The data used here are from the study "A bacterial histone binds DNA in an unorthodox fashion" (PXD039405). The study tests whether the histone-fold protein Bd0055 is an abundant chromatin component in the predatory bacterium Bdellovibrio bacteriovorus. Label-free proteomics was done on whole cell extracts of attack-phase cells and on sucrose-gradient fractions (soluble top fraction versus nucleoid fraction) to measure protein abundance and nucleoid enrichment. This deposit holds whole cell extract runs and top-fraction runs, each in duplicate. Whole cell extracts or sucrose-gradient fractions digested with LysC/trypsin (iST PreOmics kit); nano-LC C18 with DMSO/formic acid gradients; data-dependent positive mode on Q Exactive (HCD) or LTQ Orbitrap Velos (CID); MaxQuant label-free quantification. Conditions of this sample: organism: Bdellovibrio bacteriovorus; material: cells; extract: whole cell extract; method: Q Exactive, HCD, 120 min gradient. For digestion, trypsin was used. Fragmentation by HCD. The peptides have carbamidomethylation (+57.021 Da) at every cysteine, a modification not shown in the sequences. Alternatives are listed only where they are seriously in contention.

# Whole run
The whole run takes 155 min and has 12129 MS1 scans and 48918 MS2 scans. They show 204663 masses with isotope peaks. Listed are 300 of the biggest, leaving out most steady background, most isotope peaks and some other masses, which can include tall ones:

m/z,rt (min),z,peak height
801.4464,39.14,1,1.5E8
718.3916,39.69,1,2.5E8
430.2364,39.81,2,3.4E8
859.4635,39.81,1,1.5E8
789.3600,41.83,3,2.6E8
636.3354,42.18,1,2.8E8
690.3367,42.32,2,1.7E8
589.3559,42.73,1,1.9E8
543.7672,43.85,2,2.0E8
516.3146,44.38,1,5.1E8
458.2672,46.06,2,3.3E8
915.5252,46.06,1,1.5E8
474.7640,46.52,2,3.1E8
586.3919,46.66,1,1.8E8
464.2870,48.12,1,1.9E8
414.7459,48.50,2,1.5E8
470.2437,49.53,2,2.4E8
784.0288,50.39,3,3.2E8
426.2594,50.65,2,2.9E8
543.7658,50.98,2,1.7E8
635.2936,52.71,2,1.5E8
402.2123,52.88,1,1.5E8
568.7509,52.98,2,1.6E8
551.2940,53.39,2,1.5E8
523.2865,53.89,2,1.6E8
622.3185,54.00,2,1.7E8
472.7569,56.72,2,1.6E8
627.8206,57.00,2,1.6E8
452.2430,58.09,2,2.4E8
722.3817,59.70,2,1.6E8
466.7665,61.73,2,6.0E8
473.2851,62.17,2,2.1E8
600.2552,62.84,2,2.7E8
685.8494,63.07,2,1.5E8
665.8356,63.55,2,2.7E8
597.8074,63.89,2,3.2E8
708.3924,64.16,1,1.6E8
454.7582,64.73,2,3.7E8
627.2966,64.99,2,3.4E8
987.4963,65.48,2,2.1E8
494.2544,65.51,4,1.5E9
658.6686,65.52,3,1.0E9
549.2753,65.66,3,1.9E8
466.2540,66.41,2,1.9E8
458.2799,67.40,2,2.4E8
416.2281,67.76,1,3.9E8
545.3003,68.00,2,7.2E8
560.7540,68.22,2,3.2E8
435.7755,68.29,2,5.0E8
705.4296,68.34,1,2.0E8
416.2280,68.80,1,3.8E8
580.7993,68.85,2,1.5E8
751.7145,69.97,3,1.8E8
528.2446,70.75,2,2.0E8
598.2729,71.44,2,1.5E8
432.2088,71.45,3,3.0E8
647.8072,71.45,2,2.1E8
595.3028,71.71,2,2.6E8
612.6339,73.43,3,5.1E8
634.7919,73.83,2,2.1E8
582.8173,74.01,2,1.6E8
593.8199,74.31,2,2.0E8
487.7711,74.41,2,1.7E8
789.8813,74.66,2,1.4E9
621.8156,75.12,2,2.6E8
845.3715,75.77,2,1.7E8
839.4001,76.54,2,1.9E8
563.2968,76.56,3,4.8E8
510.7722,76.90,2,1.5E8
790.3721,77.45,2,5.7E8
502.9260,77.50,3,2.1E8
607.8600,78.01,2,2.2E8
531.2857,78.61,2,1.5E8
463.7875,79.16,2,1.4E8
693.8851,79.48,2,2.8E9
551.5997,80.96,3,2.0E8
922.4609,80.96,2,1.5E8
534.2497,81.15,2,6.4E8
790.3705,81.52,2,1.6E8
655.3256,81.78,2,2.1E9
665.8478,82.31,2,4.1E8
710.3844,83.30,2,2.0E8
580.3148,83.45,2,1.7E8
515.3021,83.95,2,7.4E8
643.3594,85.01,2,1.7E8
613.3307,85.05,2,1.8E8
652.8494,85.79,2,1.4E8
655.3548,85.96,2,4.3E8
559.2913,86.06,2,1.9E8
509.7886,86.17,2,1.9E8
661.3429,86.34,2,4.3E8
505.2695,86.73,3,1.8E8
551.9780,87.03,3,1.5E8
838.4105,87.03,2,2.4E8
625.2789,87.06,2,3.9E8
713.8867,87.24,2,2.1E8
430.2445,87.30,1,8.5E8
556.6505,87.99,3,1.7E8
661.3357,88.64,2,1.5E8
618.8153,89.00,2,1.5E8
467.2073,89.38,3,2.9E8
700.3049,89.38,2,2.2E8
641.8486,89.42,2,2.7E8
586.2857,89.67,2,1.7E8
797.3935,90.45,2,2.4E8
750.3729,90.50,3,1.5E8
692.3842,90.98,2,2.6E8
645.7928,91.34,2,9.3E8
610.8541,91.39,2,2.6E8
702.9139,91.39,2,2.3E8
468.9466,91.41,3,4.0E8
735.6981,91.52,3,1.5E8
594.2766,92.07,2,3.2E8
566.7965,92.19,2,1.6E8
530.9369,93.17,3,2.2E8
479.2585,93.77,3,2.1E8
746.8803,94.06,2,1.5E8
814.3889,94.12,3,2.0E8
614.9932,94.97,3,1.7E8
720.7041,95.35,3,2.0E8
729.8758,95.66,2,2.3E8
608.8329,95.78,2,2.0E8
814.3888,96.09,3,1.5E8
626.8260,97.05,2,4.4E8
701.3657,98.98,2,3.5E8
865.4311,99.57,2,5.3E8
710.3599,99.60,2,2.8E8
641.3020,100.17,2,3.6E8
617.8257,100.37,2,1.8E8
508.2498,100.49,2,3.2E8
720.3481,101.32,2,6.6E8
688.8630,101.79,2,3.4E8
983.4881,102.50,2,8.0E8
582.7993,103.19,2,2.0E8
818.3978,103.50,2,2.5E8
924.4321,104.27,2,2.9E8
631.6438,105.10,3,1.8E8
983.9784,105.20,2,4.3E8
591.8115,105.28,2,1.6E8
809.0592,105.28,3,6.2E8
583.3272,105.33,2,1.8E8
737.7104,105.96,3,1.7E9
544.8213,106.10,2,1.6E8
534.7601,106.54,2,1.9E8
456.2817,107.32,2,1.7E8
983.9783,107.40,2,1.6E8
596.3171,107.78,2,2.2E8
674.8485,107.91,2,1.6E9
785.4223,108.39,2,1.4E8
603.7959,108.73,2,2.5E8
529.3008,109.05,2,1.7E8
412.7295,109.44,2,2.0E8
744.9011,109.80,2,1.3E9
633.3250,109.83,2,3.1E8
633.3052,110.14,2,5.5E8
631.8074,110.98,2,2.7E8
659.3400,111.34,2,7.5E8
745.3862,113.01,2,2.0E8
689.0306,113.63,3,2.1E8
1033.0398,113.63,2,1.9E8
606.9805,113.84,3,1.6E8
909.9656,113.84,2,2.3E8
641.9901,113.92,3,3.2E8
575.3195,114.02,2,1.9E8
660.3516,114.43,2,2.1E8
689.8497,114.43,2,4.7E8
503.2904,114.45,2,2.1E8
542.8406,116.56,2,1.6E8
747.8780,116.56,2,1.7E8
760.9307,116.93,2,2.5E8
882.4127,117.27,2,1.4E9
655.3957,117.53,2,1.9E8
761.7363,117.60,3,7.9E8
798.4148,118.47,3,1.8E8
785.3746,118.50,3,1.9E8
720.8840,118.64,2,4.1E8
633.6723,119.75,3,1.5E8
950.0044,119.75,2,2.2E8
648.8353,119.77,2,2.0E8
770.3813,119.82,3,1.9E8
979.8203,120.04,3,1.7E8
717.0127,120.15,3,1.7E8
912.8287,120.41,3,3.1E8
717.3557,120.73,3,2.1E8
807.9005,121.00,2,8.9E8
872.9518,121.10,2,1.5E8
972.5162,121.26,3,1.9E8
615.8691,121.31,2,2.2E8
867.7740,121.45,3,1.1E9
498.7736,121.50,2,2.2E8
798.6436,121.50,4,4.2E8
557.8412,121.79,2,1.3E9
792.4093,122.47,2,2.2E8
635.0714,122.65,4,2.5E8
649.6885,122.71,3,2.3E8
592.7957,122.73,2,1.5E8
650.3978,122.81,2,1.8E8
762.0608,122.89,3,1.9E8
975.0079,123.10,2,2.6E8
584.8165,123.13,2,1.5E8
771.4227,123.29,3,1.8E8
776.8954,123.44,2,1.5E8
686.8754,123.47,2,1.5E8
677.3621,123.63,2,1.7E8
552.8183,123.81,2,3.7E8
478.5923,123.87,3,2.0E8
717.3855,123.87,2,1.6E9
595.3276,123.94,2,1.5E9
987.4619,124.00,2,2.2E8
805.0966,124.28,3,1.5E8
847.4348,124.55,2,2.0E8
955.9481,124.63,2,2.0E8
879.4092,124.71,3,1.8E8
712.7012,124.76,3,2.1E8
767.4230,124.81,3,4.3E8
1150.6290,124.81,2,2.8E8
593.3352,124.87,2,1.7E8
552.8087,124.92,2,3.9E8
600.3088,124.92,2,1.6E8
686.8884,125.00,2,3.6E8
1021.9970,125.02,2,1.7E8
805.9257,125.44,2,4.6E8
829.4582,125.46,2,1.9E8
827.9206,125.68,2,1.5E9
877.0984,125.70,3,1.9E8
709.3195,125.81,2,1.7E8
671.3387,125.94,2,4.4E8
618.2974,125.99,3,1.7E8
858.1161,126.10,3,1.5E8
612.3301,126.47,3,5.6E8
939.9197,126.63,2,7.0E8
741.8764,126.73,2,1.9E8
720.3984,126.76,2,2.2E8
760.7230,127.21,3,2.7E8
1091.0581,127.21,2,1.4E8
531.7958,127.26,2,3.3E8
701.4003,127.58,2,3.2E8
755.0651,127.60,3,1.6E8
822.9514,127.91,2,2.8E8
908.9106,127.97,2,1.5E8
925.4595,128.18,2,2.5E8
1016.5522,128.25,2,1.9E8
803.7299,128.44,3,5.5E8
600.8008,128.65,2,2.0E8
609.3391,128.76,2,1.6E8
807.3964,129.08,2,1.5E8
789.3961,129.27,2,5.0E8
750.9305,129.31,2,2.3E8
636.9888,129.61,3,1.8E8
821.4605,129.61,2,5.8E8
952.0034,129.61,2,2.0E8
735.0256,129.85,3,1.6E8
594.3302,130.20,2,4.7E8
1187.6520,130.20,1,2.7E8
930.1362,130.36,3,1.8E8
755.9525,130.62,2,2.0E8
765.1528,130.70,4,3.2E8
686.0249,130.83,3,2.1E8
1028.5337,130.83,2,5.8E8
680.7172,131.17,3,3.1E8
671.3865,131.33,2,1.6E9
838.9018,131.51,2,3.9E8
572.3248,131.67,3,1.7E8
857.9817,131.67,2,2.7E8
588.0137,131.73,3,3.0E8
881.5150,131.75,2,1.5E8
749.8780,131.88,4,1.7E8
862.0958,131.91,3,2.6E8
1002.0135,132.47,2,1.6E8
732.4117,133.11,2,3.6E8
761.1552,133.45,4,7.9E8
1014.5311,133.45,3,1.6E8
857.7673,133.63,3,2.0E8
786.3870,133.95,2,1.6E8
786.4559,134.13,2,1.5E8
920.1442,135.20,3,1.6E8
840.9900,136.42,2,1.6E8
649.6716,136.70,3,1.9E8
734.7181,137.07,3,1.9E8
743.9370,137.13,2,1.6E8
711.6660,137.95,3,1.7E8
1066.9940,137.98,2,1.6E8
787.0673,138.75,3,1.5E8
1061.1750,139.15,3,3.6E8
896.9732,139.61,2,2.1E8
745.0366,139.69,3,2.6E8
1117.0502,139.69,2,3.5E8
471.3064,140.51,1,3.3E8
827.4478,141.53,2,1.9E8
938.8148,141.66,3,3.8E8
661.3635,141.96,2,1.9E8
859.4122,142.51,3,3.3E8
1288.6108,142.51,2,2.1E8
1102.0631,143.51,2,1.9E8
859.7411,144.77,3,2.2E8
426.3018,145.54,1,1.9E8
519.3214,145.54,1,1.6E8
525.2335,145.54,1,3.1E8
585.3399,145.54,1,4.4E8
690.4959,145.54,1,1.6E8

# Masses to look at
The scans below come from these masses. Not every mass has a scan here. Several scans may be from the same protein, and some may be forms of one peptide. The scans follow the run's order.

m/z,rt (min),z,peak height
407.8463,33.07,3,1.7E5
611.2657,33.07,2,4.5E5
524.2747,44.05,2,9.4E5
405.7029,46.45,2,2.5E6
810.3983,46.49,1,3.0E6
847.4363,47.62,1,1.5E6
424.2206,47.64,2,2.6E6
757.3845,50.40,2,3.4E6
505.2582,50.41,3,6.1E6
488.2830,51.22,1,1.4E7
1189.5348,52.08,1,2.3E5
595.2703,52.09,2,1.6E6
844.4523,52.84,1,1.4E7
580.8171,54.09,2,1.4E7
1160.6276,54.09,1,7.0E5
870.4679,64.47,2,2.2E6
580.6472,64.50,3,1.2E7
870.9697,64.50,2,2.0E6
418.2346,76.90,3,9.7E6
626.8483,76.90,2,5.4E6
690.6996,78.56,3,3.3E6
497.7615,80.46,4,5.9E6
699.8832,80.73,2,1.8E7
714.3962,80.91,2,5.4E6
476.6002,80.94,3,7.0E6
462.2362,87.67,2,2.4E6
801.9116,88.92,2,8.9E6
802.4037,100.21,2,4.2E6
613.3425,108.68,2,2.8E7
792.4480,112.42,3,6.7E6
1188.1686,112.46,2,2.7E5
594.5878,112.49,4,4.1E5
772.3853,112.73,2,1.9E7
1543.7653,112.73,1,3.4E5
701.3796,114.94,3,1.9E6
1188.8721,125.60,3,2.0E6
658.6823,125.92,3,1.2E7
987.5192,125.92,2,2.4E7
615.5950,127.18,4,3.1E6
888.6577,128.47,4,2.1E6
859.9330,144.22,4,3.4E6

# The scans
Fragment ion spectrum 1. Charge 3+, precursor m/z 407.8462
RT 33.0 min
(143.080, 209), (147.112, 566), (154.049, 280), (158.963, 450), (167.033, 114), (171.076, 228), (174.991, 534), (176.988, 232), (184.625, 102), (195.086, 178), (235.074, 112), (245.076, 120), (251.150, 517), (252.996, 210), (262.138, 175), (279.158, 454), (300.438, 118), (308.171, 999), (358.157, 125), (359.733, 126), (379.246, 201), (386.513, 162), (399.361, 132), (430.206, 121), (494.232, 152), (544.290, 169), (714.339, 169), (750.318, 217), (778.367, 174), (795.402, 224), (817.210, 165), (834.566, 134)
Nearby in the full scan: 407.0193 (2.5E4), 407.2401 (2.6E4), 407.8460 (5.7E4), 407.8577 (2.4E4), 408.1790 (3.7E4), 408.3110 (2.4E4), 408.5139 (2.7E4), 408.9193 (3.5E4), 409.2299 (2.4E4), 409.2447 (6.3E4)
Assignment: SM(ox)GADEAHM(ox)IK
Posterior probability: 99%
Protein: Alanine--tRNA ligase (alaS, P61698)
Marked peaks: 147.11 y1, 544.29 y4, 308.17 y5^2+, 430.21 y7^2+, 494.23 y9^2+, 235.07 b2, 795.40 y7-64, 171.08 b2-64, 386.51 precursor-64^3+

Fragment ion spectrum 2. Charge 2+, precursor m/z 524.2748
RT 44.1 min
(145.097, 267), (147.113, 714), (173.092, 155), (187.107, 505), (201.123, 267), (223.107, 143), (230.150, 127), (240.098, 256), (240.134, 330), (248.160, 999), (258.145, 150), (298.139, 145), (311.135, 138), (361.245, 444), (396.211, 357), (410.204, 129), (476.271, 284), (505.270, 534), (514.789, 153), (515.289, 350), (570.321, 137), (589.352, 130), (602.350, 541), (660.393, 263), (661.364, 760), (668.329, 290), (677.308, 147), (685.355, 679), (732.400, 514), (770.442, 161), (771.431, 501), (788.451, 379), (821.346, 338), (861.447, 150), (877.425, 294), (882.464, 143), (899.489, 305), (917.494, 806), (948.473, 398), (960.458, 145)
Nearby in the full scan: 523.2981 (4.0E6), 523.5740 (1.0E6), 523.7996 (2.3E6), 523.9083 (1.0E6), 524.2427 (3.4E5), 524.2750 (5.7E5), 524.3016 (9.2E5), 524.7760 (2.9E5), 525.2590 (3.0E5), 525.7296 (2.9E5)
Assignment: VSEAGVSSGVR
Posterior probability: 99%
Protein: Alanine--tRNA ligase (alaS, P61698)
Marked peaks: 505.27 y5, 661.36 y7, 732.40 y8, 861.45 y9, 948.47 y10, 187.11 b2, 298.14 b3-18

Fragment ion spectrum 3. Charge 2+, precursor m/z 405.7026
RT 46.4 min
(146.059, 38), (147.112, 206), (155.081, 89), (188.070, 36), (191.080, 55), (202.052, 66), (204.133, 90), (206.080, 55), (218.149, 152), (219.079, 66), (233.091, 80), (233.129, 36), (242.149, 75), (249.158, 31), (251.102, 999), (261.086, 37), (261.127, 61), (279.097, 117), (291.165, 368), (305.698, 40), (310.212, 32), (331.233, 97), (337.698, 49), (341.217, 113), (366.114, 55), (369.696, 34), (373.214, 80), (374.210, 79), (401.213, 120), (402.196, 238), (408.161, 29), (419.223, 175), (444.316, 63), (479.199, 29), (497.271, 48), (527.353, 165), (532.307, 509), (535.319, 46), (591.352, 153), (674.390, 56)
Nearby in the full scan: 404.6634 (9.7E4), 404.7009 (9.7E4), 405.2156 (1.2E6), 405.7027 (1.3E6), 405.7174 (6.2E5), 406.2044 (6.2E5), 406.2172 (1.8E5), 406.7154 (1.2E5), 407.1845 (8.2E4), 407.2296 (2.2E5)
Assignment: DYLQSGK
Posterior probability: 99%
Protein: Alanine--tRNA ligase (alaS, P61698)
Marked peaks: 147.11 y1, 204.13 y2, 291.17 y3, 419.22 y4, 532.31 y5, 279.10 b2, 401.21 y4-18, 402.20 y4-17, 261.09 b2-18, 251.10 a2, 242.15 internal LQ
Further peaks fit a co-eluting peptide: AM(ox)M(ox)LLAK/2 at m/z 405.22, with 218.15 y2, 219.08 b2, 331.23 y3, 366.11 b3, 444.32 y4, 479.20 b4, 591.35 y5

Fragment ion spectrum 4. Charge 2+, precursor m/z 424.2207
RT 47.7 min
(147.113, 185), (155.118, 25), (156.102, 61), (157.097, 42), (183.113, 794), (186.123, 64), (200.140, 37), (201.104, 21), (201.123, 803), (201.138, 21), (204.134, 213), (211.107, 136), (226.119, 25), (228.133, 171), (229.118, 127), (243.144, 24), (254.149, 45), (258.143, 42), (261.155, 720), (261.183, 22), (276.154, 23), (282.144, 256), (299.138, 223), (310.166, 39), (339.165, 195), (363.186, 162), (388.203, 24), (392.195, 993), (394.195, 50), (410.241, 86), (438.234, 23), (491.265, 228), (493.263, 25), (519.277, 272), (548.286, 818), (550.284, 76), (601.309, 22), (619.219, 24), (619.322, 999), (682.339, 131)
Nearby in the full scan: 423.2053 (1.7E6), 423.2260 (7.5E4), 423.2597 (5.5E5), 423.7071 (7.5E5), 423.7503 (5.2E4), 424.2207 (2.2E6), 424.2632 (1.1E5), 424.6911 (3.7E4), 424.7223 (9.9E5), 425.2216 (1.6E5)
Assignment: EVAGVMGGK
Posterior probability: 99%
Protein: Alanine--tRNA ligase (alaS, P61698)
Marked peaks: 147.11 y1, 204.13 y2, 261.16 y3, 392.20 y4, 491.27 y5, 548.29 y6, 619.32 y7, 310.17 y7^2+, 229.12 b2, 186.12 y2-18, 243.14 y3-18, 211.11 b2-18, 282.14 b3-18, 339.17 b4-18, 438.23 b5-18, 201.12 a2, 157.10 internal GV, 228.13 internal VAG

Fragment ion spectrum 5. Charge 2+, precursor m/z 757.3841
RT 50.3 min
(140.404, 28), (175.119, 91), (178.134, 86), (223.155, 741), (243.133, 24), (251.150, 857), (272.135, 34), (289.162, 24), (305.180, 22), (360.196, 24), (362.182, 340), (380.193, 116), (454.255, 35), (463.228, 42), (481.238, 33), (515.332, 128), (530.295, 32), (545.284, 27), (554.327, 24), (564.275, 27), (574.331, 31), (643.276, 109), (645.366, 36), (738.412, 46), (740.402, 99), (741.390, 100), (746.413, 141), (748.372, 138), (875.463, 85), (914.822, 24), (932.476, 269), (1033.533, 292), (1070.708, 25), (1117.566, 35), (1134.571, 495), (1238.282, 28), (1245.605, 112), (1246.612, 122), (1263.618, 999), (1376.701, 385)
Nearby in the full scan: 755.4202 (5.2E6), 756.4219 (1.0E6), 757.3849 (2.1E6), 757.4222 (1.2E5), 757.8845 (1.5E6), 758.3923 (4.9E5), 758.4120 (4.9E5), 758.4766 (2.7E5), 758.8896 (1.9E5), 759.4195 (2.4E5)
Assignment: HLETTGETATLANR
Posterior probability: 99%
Protein: Alanine--tRNA ligase (alaS, P61698)
Marked peaks: 175.12 y1, 289.16 y2, 360.20 y3, 574.33 y5, 645.37 y6, 746.41 y7, 875.46 y8, 932.48 y9, 1033.53 y10, 1134.57 y11, 1263.62 y12, 1376.70 y13, 251.15 b2, 380.19 b3, 481.24 b4, 272.14 y2-17, 1245.61 y12-18, 362.18 b3-18, 463.23 b4-18, 564.28 b5-18, 223.16 a2, 748.37 precursor-18^2+, 243.13 internal LE, 1246.61 y12-18 isotope

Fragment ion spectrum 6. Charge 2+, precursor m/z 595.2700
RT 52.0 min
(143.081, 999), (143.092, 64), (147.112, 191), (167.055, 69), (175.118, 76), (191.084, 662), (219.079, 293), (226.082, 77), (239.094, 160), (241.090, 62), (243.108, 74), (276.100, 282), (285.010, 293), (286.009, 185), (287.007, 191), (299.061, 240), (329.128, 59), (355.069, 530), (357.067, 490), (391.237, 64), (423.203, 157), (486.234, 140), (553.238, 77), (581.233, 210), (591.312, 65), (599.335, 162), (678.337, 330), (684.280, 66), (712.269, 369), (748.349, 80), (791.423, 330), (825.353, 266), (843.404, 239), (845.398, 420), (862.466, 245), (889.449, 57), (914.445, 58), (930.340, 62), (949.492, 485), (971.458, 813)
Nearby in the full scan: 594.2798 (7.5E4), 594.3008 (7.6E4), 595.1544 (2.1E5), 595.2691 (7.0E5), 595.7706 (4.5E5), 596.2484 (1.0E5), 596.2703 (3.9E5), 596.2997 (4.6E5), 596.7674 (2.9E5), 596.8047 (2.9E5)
Assignment: SMGADEAHMIK
Posterior probability: 99%
Protein: Alanine--tRNA ligase (alaS, P61698)
Marked peaks: 147.11 y1, 391.24 y3, 599.34 y5, 843.40 y7, 914.45 y8, 971.46 y9, 486.23 y9^2+, 219.08 b2, 276.10 b3, 930.34 b9, 329.13 b4-18, 191.08 a2

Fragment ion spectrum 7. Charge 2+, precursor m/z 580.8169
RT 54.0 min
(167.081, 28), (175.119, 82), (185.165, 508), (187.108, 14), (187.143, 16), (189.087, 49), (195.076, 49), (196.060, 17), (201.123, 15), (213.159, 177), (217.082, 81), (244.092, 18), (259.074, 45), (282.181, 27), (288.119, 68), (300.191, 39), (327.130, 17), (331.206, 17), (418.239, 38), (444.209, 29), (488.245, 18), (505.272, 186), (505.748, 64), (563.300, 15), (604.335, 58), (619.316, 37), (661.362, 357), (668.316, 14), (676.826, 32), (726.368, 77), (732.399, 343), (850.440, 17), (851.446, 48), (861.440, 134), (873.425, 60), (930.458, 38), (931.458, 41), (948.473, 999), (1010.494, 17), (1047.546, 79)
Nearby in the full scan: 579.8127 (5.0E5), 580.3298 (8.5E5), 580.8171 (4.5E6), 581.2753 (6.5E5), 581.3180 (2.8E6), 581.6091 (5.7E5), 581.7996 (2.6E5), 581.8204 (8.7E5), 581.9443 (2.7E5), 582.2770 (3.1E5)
Compared with scan 2, the neutral mass is about 113.08 Da heavier. The peaks in common include scan 2's y5, y7, y8, y9 and y10. Shifted by that mass: that scan's b2 to 300.19 (b3 here).
Assignment: IVSEAGVSSGVR
Posterior probability: 99%
Protein: Alanine--tRNA ligase (alaS, P61698)
Marked peaks: 175.12 y1, 331.21 y3, 418.24 y4, 505.27 y5, 604.34 y6, 661.36 y7, 732.40 y8, 861.44 y9, 948.47 y10, 1047.55 y11, 213.16 b2, 300.19 b3, 488.25 y5-17, 930.46 y10-18, 282.18 b3-18, 185.17 a2, 187.11 internal VS, 189.09 internal SE-28, 217.08 internal SE, 288.12 internal SEA, 931.46 y10-18 isotope

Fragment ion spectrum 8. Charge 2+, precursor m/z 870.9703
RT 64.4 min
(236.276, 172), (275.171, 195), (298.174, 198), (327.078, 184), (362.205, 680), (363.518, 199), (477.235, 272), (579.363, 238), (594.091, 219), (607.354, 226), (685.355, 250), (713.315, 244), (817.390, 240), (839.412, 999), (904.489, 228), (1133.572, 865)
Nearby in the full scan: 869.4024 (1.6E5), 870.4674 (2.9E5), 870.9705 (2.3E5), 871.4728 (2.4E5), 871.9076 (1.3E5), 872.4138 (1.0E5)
Assignment: VLGTHVTQAGSLVDSQK as its M+1 isotope
Posterior probability: 90%
Protein: Alanine--tRNA ligase (alaS, P61698)
Marked peaks: 275.17 y2, 362.21 y3, 477.24 y4, 904.49 y9, 1133.57 y11, 685.36 y13^2+, 607.35 b6, 579.36 a6

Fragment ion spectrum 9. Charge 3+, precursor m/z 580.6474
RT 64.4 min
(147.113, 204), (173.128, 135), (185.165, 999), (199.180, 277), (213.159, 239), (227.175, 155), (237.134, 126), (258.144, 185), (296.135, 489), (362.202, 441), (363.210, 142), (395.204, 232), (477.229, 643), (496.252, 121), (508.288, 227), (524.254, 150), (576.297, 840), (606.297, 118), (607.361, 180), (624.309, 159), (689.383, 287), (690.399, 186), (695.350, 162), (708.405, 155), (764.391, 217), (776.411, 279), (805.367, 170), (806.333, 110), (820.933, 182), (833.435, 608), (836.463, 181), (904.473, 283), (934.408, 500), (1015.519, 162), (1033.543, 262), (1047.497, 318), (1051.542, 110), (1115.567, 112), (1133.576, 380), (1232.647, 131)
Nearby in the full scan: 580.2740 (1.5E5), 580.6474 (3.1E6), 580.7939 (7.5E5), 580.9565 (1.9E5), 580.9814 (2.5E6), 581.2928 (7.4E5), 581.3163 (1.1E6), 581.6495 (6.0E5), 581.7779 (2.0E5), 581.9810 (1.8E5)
Assignment: VLGTHVTQAGSLVDSQK
Posterior probability: 99%
Protein: Alanine--tRNA ligase (alaS, P61698)
Marked peaks: 147.11 y1, 362.20 y3, 477.23 y4, 576.30 y5, 689.38 y6, 776.41 y7, 833.44 y8, 904.47 y9, 1133.58 y11, 1232.65 y12, 764.39 y15^2+, 820.93 y16^2+, 213.16 b2, 508.29 b5, 607.36 b6, 708.41 b7, 836.46 b8, 1051.54 b11, 258.14 y2-17, 1115.57 y11-18, 690.40 b7-18, 1033.54 b11-18, 185.17 a2, 237.13 internal HV, 296.14 internal GTH, 395.20 internal GTHV

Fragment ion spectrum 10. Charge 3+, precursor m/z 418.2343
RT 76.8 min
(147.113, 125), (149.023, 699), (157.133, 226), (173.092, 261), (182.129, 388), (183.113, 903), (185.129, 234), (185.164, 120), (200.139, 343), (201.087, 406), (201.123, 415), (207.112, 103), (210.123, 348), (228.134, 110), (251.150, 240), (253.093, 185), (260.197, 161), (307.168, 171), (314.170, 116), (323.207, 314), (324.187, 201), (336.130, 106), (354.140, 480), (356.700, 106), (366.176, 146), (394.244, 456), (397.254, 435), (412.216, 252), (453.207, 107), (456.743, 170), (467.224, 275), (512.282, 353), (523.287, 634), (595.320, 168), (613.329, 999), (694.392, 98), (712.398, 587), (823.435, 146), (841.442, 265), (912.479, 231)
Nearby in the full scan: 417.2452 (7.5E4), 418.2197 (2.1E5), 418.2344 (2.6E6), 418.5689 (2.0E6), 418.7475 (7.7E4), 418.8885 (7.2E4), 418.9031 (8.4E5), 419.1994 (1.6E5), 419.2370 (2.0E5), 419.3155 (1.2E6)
Assignment: QVLAEVTDHLK
Posterior probability: 99%
Protein: Alanine--tRNA ligase (alaS, P61698)
Marked peaks: 147.11 y1, 260.20 y2, 397.25 y3, 512.28 y4, 613.33 y5, 307.17 y5^2+, 712.40 y6, 356.70 y6^2+, 841.44 y7, 912.48 y8, 456.74 y8^2+, 228.13 b2, 595.32 y5-18, 694.39 y6-18, 823.44 y7-18, 412.22 y7-18^2+, 210.12 b2-18, 323.21 b3-18, 394.24 b4-18, 523.29 b5-18, 200.14 a2, 157.13 internal LA-28, 173.09 internal AE-28, 183.11 internal VT-18, 185.13 internal LA, 201.09 internal AE, 201.12 internal VT, 251.15 internal HL, 253.09 internal DH, 314.17 internal LAE, 336.13 internal TDH-18, 354.14 internal TDH, 366.18 internal DHL, 453.21 internal VTDH, 467.22 internal TDHL

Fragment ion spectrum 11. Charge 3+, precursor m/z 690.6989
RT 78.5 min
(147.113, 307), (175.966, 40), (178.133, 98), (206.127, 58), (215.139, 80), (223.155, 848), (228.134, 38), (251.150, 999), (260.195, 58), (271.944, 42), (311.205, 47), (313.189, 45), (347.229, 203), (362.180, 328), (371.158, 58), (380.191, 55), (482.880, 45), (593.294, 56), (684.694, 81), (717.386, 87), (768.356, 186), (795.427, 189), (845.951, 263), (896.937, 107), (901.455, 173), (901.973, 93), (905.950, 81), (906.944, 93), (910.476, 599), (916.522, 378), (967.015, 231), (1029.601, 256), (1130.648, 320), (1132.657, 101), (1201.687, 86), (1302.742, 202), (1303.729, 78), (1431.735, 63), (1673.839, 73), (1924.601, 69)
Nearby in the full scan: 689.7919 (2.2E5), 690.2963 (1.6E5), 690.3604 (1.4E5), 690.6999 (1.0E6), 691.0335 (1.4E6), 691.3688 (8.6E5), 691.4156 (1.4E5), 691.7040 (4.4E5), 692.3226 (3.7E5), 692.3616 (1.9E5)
Against scan 5, this peptide measures about 556.32 Da heavier. Shared peaks include scan 5's b2 and b3. Moved by the same mass: scan 5's y3 to 916.52 (y8 here), y5 to 1130.65 (y10 here), y6 to 1201.69 (y11 here), y7 to 1302.74 (y12 here).
Assignment: HLETTGETATLANRVESLK
Posterior probability: 99%
Protein: Alanine--tRNA ligase (alaS, P61698)
Marked peaks: 147.11 y1, 260.20 y2, 347.23 y3, 916.52 y8, 1029.60 y9, 1130.65 y10, 1201.69 y11, 1302.74 y12, 795.43 y15^2+, 845.95 y16^2+, 910.48 y17^2+, 967.02 y18^2+, 251.15 b2, 380.19 b3, 768.36 b7, 905.95 b17^2+, 362.18 b3-18, 896.94 b17-18^2+, 223.16 a2, 684.69 precursor-18^3+, 215.14 internal TL

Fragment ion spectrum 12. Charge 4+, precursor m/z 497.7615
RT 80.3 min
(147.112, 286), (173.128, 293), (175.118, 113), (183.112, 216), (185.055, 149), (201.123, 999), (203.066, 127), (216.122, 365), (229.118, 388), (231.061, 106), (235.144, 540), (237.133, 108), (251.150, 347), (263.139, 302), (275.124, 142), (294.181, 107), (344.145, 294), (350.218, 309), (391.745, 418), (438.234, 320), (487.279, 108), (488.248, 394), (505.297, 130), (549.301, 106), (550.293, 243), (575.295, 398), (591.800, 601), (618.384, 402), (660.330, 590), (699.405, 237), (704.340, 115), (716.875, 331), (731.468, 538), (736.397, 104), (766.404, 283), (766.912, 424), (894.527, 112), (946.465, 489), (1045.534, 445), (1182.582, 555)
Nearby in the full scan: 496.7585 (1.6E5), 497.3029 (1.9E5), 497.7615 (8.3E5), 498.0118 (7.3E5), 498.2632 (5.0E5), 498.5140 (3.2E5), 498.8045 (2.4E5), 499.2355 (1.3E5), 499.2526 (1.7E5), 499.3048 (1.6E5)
Assignment: IDDIVLHHVEIEHGSFK
Posterior probability: 99%
Protein: Alanine--tRNA ligase (alaS, P61698)
Marked peaks: 147.11 y1, 294.18 y2, 438.23 y4, 575.30 y5, 704.34 y6, 946.47 y8, 1045.53 y9, 1182.58 y10, 591.80 y10^2+, 660.33 y11^2+, 716.88 y12^2+, 766.40 y13^2+, 229.12 b2, 344.15 b3, 201.12 a2, 203.07 internal DD-28, 231.06 internal DD, 237.13 internal HV, 251.15 internal LH, 275.12 internal HH, 350.22 internal VLH, 487.28 internal VLHH, 766.91 y13^2+ isotope

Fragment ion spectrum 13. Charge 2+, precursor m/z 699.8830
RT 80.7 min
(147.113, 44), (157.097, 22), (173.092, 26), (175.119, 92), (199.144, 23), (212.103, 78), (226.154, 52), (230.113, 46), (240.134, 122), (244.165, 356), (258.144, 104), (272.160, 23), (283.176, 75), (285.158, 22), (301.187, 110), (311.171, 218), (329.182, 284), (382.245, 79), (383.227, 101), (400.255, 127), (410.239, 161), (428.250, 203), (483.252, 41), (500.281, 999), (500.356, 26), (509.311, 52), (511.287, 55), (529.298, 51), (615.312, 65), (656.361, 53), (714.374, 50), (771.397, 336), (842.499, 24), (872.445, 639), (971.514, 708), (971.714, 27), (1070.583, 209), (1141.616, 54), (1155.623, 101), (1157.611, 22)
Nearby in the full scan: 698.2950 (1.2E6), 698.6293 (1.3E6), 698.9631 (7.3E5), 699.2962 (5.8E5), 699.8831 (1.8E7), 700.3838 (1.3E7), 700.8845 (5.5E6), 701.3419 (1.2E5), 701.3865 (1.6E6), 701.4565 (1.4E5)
Assignment: VGTAVVTGVDPVER
Posterior probability: 99%
Protein: Alanine--tRNA ligase (alaS, P61698)
Marked peaks: 175.12 y1, 500.28 y4, 615.31 y5, 714.37 y6, 771.40 y7, 872.45 y8, 971.51 y9, 1070.58 y10, 1141.62 y11, 157.10 b2, 258.14 b3, 329.18 b4, 428.25 b5, 483.25 y4-17, 240.13 b3-18, 311.17 b4-18, 410.24 b5-18, 509.31 b6-18, 301.19 a4, 400.26 a5, 173.09 internal TA, 199.14 internal VV, 212.10 internal GTA-18, 230.11 internal GTA, 272.16 internal TAV
Further peaks fit a co-eluting peptide: KGEELVITGIDPK/2 at m/z 699.90, with 147.11 y1, 244.17 y2, 529.30 y5, 656.36 b6, 842.50 y8, 1155.62 b11

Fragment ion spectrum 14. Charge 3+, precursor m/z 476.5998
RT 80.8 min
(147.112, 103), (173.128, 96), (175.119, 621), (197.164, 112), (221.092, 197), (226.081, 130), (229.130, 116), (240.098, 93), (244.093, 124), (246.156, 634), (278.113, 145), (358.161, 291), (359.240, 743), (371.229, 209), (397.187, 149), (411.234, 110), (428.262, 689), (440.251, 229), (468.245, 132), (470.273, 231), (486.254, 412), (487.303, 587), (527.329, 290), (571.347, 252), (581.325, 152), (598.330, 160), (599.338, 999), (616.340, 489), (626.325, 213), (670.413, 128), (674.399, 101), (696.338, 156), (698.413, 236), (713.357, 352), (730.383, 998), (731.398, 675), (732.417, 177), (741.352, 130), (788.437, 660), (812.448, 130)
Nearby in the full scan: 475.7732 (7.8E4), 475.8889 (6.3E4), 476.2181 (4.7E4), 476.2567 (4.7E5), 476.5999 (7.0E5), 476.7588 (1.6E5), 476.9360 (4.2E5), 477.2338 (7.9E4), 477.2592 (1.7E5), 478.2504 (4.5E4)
Assignment: KIEDLVNEQIAR
Posterior probability: 99%
Protein: Alanine--tRNA ligase (alaS, P61698)
Marked peaks: 175.12 y1, 246.16 y2, 359.24 y3, 487.30 y4, 616.34 y5, 730.38 y6, 371.23 b3, 486.25 b4, 599.34 b5, 698.41 b6, 812.45 b7, 229.13 y2-17, 470.27 y4-17, 598.33 y5-18, 713.36 y6-17, 468.25 b4-18, 581.33 b5-18, 571.35 a5, 670.41 a6, 226.08 internal NE-18, 244.09 internal NE, 358.16 internal IED
Further peaks fit a co-eluting peptide: YGGFVPGVR/2 at m/z 476.26, with 221.09 b2, 278.11 b3, 428.26 y4, 527.33 y5, 674.40 y6, 788.44 y8

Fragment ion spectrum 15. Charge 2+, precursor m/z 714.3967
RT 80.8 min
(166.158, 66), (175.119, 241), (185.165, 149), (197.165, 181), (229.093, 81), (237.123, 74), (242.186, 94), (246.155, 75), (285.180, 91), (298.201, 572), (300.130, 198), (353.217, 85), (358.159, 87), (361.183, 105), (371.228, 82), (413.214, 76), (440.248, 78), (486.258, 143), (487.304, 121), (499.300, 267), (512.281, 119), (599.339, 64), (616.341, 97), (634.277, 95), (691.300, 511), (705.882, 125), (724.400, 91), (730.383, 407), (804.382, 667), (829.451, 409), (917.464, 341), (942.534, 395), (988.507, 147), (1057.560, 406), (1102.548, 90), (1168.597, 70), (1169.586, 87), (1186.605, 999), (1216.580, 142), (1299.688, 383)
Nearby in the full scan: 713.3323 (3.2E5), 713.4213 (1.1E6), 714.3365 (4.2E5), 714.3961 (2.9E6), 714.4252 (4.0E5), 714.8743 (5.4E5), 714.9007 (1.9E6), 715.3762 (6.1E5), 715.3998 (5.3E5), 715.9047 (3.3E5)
The same neutral mass as scan 14, in a different charge state and at about the same time. Recurring here: that scan's b3, b4, b5, y1, y2, y5 and y6.
Assignment: KIEDLVNEQIAR
Posterior probability: 99%
Protein: Alanine--tRNA ligase (alaS, P61698)
Marked peaks: 175.12 y1, 246.16 y2, 616.34 y5, 730.38 y6, 829.45 y7, 942.53 y8, 1057.56 y9, 1186.61 y10, 1299.69 y11, 242.19 b2, 371.23 b3, 486.26 b4, 599.34 b5, 1168.60 y10-18, 1169.59 y10-17, 353.22 b3-18, 705.88 precursor-17^2+, 358.16 internal IED
Further peaks fit a co-eluting peptide: LVNNAILGGTDADR/2 at m/z 714.88, with 361.18 y3, 512.28 b5, 634.28 y6, 691.30 y7, 804.38 y8, 917.46 y9, 988.51 y10, 1102.55 y11

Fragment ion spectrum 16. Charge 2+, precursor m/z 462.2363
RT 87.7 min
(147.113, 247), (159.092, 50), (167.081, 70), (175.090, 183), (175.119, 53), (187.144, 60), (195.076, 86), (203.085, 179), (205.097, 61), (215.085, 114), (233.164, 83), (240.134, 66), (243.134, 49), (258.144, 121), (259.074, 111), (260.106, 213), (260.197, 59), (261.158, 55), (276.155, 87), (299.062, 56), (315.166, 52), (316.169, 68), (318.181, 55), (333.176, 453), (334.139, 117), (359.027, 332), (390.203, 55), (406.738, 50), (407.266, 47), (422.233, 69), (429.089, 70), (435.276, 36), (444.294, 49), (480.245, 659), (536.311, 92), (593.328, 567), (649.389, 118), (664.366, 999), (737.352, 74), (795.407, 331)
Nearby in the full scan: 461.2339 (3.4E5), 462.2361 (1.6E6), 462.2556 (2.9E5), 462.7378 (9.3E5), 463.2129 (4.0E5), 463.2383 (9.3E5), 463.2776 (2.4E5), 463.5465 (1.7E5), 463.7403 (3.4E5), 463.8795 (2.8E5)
Assignment: GAMALFGEK
Posterior probability: 99%
Protein: Alanine--tRNA ligase (alaS, P61698)
Marked peaks: 147.11 y1, 276.16 y2, 333.18 y3, 480.25 y4, 593.33 y5, 664.37 y6, 795.41 y7, 260.11 b3, 258.14 y2-18, 315.17 y3-18, 175.09 internal AM-28, 203.09 internal AM, 205.10 internal FG, 233.16 internal LF-28, 261.16 internal LF, 316.17 internal MAL, 318.18 internal LFG, 334.14 internal FGE

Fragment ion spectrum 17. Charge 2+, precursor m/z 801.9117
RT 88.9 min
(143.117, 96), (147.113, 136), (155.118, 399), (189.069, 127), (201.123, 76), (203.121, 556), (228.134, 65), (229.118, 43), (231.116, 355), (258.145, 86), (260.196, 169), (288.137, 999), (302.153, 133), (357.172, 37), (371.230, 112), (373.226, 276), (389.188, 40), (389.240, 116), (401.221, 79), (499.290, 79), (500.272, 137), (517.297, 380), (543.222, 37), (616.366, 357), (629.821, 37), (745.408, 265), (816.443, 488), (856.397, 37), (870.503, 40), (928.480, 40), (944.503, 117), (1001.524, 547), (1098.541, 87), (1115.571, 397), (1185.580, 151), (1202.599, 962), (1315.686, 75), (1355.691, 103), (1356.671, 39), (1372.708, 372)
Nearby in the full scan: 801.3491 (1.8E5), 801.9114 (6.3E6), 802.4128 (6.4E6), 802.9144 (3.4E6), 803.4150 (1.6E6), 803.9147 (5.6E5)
Assignment: VMGLSNGQAEVQELK
Posterior probability: 99%
Protein: Alanine--tRNA ligase (alaS, P61698)
Marked peaks: 147.11 y1, 260.20 y2, 389.24 y3, 517.30 y4, 616.37 y5, 745.41 y6, 816.44 y7, 944.50 y8, 1001.52 y9, 1115.57 y10, 1202.60 y11, 1315.69 y12, 1372.71 y13, 231.12 b2, 288.14 b3, 401.22 b4, 371.23 y3-18, 499.29 y4-18, 500.27 y4-17, 1098.54 y10-17, 1185.58 y11-17, 203.12 a2, 373.23 a4, 189.07 internal MG, 201.12 internal LS, 228.13 internal VQ, 229.12 internal EV, 258.15 internal GLS, 302.15 internal MGL, 389.19 internal MGLS

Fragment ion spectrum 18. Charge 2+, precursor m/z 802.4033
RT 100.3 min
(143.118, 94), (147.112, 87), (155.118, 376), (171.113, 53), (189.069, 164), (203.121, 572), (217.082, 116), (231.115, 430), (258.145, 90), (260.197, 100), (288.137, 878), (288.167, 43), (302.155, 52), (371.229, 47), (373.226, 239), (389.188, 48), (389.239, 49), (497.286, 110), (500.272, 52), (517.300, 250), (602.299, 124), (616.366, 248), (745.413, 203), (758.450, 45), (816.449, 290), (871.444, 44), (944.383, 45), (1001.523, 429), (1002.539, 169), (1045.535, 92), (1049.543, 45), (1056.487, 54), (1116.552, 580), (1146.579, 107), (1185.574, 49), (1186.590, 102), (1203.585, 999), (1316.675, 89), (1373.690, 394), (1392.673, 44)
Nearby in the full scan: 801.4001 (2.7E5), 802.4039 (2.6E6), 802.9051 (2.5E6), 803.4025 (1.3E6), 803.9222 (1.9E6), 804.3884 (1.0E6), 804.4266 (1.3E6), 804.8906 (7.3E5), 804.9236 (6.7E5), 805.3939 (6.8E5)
Against scan 17, this peptide measures about 0.98 Da heavier. Shared peaks include scan 17's y1, y2, y3, y4, y5, y6, y7 and y9. Moved by the same mass: that scan's y10 to 1116.55, y11 to 1203.59, y12 to 1316.68, y13 to 1373.69.
Assignment: VMGLSN(deam)GQAEVQELK
Posterior probability: 99%
Protein: Alanine--tRNA ligase (alaS, P61698)
Marked peaks: 147.11 y1, 260.20 y2, 389.24 y3, 517.30 y4, 616.37 y5, 745.41 y6, 816.45 y7, 1001.52 y9, 1116.55 y10, 1203.59 y11, 602.30 y11^2+, 1316.68 y12, 1373.69 y13, 231.12 b2, 288.14 b3, 371.23 y3-18, 500.27 y4-17, 1185.57 y11-18, 203.12 a2, 143.12 internal GL-28, 171.11 internal GL, 189.07 internal MG, 258.15 internal GLS, 302.16 internal MGL, 389.19 internal MGLS

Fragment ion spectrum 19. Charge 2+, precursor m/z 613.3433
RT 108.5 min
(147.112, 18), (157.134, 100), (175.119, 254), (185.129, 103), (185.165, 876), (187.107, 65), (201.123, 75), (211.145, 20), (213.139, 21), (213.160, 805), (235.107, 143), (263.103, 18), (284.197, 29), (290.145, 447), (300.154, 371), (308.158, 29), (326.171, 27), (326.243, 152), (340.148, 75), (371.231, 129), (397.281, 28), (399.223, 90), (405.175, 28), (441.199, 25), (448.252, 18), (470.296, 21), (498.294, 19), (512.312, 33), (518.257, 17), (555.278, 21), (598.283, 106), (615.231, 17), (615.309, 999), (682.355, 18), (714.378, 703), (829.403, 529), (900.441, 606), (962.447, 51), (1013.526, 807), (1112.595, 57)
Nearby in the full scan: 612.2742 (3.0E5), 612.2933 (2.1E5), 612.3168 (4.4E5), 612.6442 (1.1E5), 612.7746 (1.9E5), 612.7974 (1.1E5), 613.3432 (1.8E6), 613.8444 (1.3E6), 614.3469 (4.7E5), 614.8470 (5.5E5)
Assignment: LVLADVPLDDR
Posterior probability: 99%
Protein: Alanine--tRNA ligase (alaS, P61698)
Marked peaks: 175.12 y1, 290.15 y2, 405.18 y3, 518.26 y4, 615.31 y5, 308.16 y5^2+, 714.38 y6, 829.40 y7, 900.44 y8, 1013.53 y9, 1112.60 y10, 213.16 b2, 326.24 b3, 397.28 b4, 512.31 b5, 598.28 y5-17, 185.17 a2, 157.13 internal LA-28, 185.13 internal LA, 211.15 internal PL, 284.20 internal VLA, 300.15 internal LAD, 326.17 internal PLD, 399.22 internal VLAD, 441.20 internal PLDD

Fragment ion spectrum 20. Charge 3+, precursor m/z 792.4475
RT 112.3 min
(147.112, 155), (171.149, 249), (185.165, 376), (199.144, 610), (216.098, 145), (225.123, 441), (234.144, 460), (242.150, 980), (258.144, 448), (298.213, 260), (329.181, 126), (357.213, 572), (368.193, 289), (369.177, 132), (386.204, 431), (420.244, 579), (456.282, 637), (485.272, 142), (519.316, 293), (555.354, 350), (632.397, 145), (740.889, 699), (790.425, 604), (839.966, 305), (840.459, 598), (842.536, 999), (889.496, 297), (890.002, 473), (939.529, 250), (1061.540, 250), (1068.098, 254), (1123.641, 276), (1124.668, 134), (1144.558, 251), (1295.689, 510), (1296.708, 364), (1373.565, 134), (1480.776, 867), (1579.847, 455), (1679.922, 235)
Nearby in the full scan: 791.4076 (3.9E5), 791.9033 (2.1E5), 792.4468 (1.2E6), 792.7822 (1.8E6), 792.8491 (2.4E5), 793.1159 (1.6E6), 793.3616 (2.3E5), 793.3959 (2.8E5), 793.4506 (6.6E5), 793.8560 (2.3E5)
Assignment: IQSGIVVVVGQGDGSHPIIVSVSK
Posterior probability: 99%
Protein: Alanine--tRNA ligase (alaS, P61698)
Marked peaks: 147.11 y1, 234.14 y2, 420.24 y4, 519.32 y5, 632.40 y6, 842.54 y8, 1123.64 y11, 1295.69 y13, 1480.78 y15, 740.89 y15^2+, 1579.85 y16, 790.43 y16^2+, 839.97 y17^2+, 889.50 y18^2+, 242.15 b2, 329.18 b3, 386.20 b4, 225.12 b2-17, 368.19 b4-18, 369.18 b4-17, 171.15 internal VV-28, 199.14 internal VV, 216.10 internal QS, 258.14 internal SGI, 298.21 internal VVV, 357.21 internal SGIV, 890.00 y18^2+ isotope

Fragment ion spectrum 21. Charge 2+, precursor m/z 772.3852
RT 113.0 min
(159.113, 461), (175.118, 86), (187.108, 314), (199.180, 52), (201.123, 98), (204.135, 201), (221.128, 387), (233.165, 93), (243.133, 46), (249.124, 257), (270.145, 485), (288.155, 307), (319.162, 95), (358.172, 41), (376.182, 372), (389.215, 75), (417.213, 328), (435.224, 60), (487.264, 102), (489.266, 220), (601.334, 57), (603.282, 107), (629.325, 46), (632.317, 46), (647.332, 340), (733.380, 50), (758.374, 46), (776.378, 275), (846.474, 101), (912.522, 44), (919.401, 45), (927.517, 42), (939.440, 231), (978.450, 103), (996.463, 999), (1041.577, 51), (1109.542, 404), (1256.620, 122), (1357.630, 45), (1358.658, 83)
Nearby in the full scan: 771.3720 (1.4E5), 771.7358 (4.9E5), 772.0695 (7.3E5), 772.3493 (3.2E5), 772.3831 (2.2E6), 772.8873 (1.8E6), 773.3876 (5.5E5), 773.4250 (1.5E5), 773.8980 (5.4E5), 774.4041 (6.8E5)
Assignment: SVTFLGYEGTIGDGK
Posterior probability: 99%
Protein: Alanine--tRNA ligase (alaS, P61698)
Marked peaks: 204.14 y2, 319.16 y3, 376.18 y4, 489.27 y5, 647.33 y7, 776.38 y8, 939.44 y9, 996.46 y10, 1109.54 y11, 1256.62 y12, 187.11 b2, 288.16 b3, 435.22 b4, 358.17 y4-18, 629.33 y7-18, 758.37 y8-18, 978.45 y10-18, 270.15 b3-18, 417.21 b4-18, 159.11 a2, 201.12 internal VT, 221.13 internal TF-28, 249.12 internal TF

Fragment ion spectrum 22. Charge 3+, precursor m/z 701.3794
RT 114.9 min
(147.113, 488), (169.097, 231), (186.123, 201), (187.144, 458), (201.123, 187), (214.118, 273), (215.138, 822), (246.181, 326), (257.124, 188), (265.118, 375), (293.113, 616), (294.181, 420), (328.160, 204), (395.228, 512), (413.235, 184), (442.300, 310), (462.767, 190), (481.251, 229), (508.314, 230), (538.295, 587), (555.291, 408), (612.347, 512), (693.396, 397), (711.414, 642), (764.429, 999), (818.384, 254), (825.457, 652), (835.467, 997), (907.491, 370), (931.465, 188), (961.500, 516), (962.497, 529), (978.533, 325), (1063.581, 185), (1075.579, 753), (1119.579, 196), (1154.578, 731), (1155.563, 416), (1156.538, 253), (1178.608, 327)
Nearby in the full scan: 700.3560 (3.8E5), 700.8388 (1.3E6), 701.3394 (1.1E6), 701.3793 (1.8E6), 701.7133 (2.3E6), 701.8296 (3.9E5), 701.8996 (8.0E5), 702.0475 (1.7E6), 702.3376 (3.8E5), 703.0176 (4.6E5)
Assignment: KLQGGQVNVDDLAANALTFK
Posterior probability: 99%
Protein: Alanine--tRNA ligase (alaS, P61698)
Marked peaks: 147.11 y1, 294.18 y2, 395.23 y3, 508.31 y4, 693.40 y6, 764.43 y7, 835.47 y8, 1063.58 y10, 1178.61 y11, 612.35 b6, 711.41 b7, 825.46 b8, 413.24 b8^2+, 462.77 b9^2+, 1154.58 b11, 907.49 b9-17, 186.12 internal VN-28, 187.14 internal LT-28, 214.12 internal VN, 215.14 internal LT, 257.12 internal AAN, 328.16 internal AANA

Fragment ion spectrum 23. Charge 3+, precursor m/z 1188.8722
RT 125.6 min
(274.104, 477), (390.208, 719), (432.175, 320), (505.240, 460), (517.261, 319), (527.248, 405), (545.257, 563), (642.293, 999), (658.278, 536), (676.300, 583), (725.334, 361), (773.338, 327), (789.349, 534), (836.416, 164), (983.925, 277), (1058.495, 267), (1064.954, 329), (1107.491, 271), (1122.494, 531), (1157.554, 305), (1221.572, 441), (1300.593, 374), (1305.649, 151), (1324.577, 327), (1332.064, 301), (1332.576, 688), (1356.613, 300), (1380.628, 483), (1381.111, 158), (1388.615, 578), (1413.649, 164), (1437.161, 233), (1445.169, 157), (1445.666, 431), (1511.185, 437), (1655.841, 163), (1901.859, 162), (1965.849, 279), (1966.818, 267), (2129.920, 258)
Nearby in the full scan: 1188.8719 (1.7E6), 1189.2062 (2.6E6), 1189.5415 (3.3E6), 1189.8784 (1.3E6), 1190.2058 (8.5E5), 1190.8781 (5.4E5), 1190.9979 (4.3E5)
Assignment: TGDTGLMILNATTFYGEGGGQSGDVGYIM(ox)HDTNR
Posterior probability: 90%
Protein: Alanine--tRNA ligase (alaS, P61698)
Marked peaks: 390.21 y3, 505.24 y4, 642.29 y5, 1122.49 y9, 1221.57 y10, 1965.85 y19, 1064.95 y20^2+, 1332.06 y25^2+, 1388.62 y26^2+, 1445.17 y27^2+, 274.10 b3, 432.18 b5, 545.26 b6, 676.30 b7, 725.33 y6-64, 1356.61 y26-64^2+, 527.25 b6-18, 658.28 b7-18, 517.26 a6, 1332.58 y25^2+ isotope, 1445.67 y27^2+ isotope

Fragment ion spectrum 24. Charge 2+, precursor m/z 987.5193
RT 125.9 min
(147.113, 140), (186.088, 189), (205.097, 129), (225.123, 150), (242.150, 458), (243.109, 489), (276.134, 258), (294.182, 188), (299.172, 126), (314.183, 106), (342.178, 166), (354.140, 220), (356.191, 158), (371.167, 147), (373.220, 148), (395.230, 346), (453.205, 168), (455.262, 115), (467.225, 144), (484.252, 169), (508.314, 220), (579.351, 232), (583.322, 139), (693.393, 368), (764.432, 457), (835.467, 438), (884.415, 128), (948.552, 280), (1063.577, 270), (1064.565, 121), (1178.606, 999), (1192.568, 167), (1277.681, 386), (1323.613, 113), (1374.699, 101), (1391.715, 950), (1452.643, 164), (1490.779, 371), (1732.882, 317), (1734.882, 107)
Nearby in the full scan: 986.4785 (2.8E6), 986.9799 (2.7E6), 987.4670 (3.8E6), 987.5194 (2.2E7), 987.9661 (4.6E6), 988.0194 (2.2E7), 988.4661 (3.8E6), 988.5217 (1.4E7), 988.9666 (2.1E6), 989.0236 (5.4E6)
Against scan 22, the neutral mass is about 128.09 Da lighter. The peaks in common include that scan's y2, y3, y4, y6, y7, y8, y10 and y11. Moved by the same mass: that scan's b6 to 484.25 (b5 here), b7 to 583.32 (b6 here).
Assignment: LQGGQVNVDDLAANALTFK
Posterior probability: 99%
Protein: Alanine--tRNA ligase (alaS, P61698)
Marked peaks: 147.11 y1, 294.18 y2, 395.23 y3, 508.31 y4, 579.35 y5, 693.39 y6, 764.43 y7, 835.47 y8, 948.55 y9, 1063.58 y10, 1178.61 y11, 1277.68 y12, 1391.72 y13, 1490.78 y14, 1732.88 y17, 242.15 b2, 299.17 b3, 356.19 b4, 484.25 b5, 583.32 b6, 1374.70 y13-17, 225.12 b2-17, 467.23 b5-17, 186.09 internal QG, 243.11 internal QGG, 342.18 internal QVN, 371.17 internal QGGQ

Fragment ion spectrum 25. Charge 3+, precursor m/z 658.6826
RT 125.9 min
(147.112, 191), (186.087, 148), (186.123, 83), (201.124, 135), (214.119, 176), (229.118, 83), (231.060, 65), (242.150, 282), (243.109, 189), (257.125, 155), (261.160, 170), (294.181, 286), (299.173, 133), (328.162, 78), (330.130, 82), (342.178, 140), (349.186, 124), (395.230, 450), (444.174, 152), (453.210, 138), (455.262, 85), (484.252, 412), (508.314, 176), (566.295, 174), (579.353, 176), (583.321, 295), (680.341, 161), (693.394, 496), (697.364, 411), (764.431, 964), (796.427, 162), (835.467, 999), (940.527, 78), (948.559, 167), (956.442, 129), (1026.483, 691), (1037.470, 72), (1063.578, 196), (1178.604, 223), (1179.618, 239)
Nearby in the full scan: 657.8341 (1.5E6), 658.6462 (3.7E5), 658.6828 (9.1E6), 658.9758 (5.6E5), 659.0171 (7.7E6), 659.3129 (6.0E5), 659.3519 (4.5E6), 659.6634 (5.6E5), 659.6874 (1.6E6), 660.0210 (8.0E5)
The same neutral mass as scan 24, at another charge and at about the same time. The peaks in common include scan 24's y4, y5, y6, y7, y8, y9, y10 and y11.
Assignment: LQGGQVNVDDLAANALTFK
Posterior probability: 99%
Protein: Alanine--tRNA ligase (alaS, P61698)
Marked peaks: 147.11 y1, 294.18 y2, 395.23 y3, 508.31 y4, 579.35 y5, 693.39 y6, 764.43 y7, 835.47 y8, 948.56 y9, 1063.58 y10, 1178.60 y11, 242.15 b2, 299.17 b3, 484.25 b5, 583.32 b6, 697.36 b7, 796.43 b8, 1026.48 b10, 566.30 b6-17, 680.34 b7-17, 186.09 internal QG, 186.12 internal VN-28, 201.12 internal DL-28, 214.12 internal VN, 229.12 internal DL, 231.06 internal DD, 243.11 internal QGG, 257.13 internal AAN, 328.16 internal AANA, 330.13 internal VDD, 342.18 internal QVN, 444.17 internal NVDD

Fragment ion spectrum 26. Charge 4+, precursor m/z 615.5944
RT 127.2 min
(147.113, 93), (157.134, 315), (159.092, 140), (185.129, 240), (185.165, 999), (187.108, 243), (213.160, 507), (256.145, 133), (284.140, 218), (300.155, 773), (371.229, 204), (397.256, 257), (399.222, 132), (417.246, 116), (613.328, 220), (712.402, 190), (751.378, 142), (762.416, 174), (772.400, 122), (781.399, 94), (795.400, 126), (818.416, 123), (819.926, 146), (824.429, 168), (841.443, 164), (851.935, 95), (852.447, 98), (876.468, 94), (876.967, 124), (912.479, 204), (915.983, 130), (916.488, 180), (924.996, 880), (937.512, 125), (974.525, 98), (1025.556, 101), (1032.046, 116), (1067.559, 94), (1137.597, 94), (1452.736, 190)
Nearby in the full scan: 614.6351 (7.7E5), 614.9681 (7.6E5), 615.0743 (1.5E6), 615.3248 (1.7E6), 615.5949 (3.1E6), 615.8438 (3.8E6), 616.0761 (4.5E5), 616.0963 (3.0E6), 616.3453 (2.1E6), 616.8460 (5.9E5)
Compared with scan 10, the neutral mass is about 1206.67 Da heavier. Recurring here: that scan's y1, y3, y5, y6, y7 and y8.
Assignment: LVLADVPLDDRQVLAEVTDHLK
Posterior probability: 99%
Protein: Alanine--tRNA ligase (alaS, P61698)
Marked peaks: 147.11 y1, 397.26 y3, 613.33 y5, 712.40 y6, 841.44 y7, 912.48 y8, 1025.56 y9, 762.42 y13^2+, 819.93 y14^2+, 876.47 y15^2+, 925.00 y16^2+, 1067.56 y19^2+, 213.16 b2, 1032.05 b19^2+, 915.98 y16-18^2+, 916.49 y16-17^2+, 185.17 a2, 157.13 internal LA-28, 185.13 internal LA, 300.16 internal LAD, 399.22 internal VLAD, 876.97 y15^2+ isotope

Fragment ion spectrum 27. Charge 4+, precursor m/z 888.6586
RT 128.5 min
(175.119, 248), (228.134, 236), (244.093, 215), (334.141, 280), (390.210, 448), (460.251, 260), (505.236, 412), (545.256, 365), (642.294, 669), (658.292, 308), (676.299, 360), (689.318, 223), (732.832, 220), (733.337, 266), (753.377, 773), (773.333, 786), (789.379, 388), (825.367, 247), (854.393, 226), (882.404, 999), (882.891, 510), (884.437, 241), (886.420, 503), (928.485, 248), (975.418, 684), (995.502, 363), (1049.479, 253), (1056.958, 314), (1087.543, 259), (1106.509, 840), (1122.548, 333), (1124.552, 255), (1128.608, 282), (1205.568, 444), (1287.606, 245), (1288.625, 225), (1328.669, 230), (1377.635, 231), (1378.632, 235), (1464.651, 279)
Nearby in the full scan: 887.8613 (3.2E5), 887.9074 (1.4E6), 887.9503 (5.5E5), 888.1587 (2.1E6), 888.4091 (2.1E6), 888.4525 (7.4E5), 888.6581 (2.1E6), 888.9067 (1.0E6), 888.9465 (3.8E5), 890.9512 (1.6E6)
Assignment: TGDTGLMILNATTFYGEGGGQSGDVGYIMHDTNR as its M+3 isotope
Posterior probability: 98%
Protein: Alanine--tRNA ligase (alaS, P61698)
Marked peaks: 175.12 y1, 390.21 y3, 505.24 y4, 642.29 y5, 773.33 y6, 886.42 y7, 1049.48 y8, 1106.51 y9, 1205.57 y10, 1377.64 y12, 689.32 y12^2+, 1464.65 y13, 732.83 y13^2+, 825.37 y15^2+, 882.40 y17^2+, 975.42 y19^2+, 1056.96 y20^2+, 545.26 b6, 676.30 b7, 789.38 b8, 1087.54 b11, 658.29 b7-18, 884.44 b9-18, 228.13 internal LN, 244.09 internal GEG, 733.34 y13^2+ isotope, 1378.63 y12 isotope

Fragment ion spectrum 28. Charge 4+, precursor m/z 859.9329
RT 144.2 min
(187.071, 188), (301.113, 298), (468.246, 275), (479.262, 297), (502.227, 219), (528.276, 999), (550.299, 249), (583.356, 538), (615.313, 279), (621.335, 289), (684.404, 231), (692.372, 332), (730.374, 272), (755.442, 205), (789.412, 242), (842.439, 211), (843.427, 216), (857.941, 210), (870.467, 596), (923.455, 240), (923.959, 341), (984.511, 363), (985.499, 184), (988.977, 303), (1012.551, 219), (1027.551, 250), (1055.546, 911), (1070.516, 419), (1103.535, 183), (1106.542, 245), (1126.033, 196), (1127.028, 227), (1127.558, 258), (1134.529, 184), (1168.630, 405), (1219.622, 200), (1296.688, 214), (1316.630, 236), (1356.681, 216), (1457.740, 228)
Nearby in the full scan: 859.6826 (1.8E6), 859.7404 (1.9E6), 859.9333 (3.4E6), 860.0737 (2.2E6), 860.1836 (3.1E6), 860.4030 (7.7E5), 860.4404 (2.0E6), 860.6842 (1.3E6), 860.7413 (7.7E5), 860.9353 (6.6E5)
Assignment: RIEAITADNALQYMMSAVTHLDDALAAAGFQK as its M+1 isotope
Posterior probability: 99%
Protein: Alanine--tRNA ligase (alaS, P61698)
Marked peaks: 479.26 y4, 550.30 y5, 621.34 y6, 692.37 y7, 1106.54 y11, 1219.62 y12, 1356.68 y13, 1457.74 y14, 857.94 y17^2+, 923.46 y18^2+, 988.98 y19^2+, 1070.52 y20^2+, 1134.53 y21^2+, 583.36 b5, 684.40 b6, 755.44 b7, 870.47 b8, 984.51 b9, 1055.55 b10, 528.28 b10^2+, 1168.63 b11, 1296.69 b12, 730.37 b13^2+, 1126.03 y21-17^2+, 1027.55 a10, 187.07 internal AD, 301.11 internal ADN, 923.96 y18^2+ isotope

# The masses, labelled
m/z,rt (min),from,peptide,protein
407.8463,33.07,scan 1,SM(ox)GADEAHM(ox)IK,alaS
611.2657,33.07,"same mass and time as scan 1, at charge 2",SM(ox)GADEAHM(ox)IK,alaS
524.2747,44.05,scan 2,VSEAGVSSGVR,alaS
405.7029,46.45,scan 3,DYLQSGK,alaS
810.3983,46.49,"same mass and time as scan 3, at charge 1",DYLQSGK,alaS
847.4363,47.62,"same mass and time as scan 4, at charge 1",EVAGVMGGK,alaS
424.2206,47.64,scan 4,EVAGVMGGK,alaS
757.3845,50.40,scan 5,HLETTGETATLANR,alaS
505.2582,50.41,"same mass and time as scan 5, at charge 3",HLETTGETATLANR,alaS
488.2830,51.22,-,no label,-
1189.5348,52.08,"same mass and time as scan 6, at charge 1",SMGADEAHMIK,alaS
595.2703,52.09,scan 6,SMGADEAHMIK,alaS
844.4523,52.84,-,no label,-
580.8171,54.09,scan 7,IVSEAGVSSGVR,alaS
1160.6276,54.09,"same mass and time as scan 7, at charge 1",IVSEAGVSSGVR,alaS
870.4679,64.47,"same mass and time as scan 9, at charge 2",VLGTHVTQAGSLVDSQK,alaS
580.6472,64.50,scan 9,VLGTHVTQAGSLVDSQK,alaS
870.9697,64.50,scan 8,VLGTHVTQAGSLVDSQK as its M+1 isotope,alaS
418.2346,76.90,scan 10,QVLAEVTDHLK,alaS
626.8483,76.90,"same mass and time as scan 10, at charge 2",QVLAEVTDHLK,alaS
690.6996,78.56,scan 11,HLETTGETATLANRVESLK,alaS
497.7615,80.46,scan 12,IDDIVLHHVEIEHGSFK,alaS
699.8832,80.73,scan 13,VGTAVVTGVDPVER,alaS
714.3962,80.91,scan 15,KIEDLVNEQIAR,alaS
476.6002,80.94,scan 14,KIEDLVNEQIAR,alaS
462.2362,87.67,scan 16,GAMALFGEK,alaS
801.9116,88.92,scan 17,VMGLSNGQAEVQELK,alaS
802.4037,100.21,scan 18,VMGLSN(deam)GQAEVQELK,alaS
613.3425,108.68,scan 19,LVLADVPLDDR,alaS
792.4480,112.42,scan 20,IQSGIVVVVGQGDGSHPIIVSVSK,alaS
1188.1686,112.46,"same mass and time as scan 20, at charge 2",IQSGIVVVVGQGDGSHPIIVSVSK,alaS
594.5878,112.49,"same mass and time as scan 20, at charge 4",IQSGIVVVVGQGDGSHPIIVSVSK,alaS
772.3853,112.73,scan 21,SVTFLGYEGTIGDGK,alaS
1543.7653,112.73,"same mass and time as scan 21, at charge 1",SVTFLGYEGTIGDGK,alaS
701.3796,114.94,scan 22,KLQGGQVNVDDLAANALTFK,alaS
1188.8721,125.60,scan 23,TGDTGLMILNATTFYGEGGGQSGDVGYIM(ox)HDTNR,alaS
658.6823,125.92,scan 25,LQGGQVNVDDLAANALTFK,alaS
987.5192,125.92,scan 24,LQGGQVNVDDLAANALTFK,alaS
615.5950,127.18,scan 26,LVLADVPLDDRQVLAEVTDHLK,alaS
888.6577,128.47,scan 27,TGDTGLMILNATTFYGEGGGQSGDVGYIMHDTNR as its M+3 isotope,alaS
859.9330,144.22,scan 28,RIEAITADNALQYMMSAVTHLDDALAAAGFQK as its M+1 isotope,alaS

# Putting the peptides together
- Scans 1, 2, 3, 4, 5, 6, 7, 8, 9, 10, 11, 12, 13, 14, 15, 16, 17, 18, 19, 20, 21, 22, 23, 24, 25, 26, 27 and 28: 22 peptides of Alanine--tRNA ligase (alaS, P61698). These scans cover residues 451-461, 465-535, 544-574, 594-610, 628-639, 657-665, 699-742, 749-767, 779-798, 807-828, 831-854 and 868-876 of its 907 residues.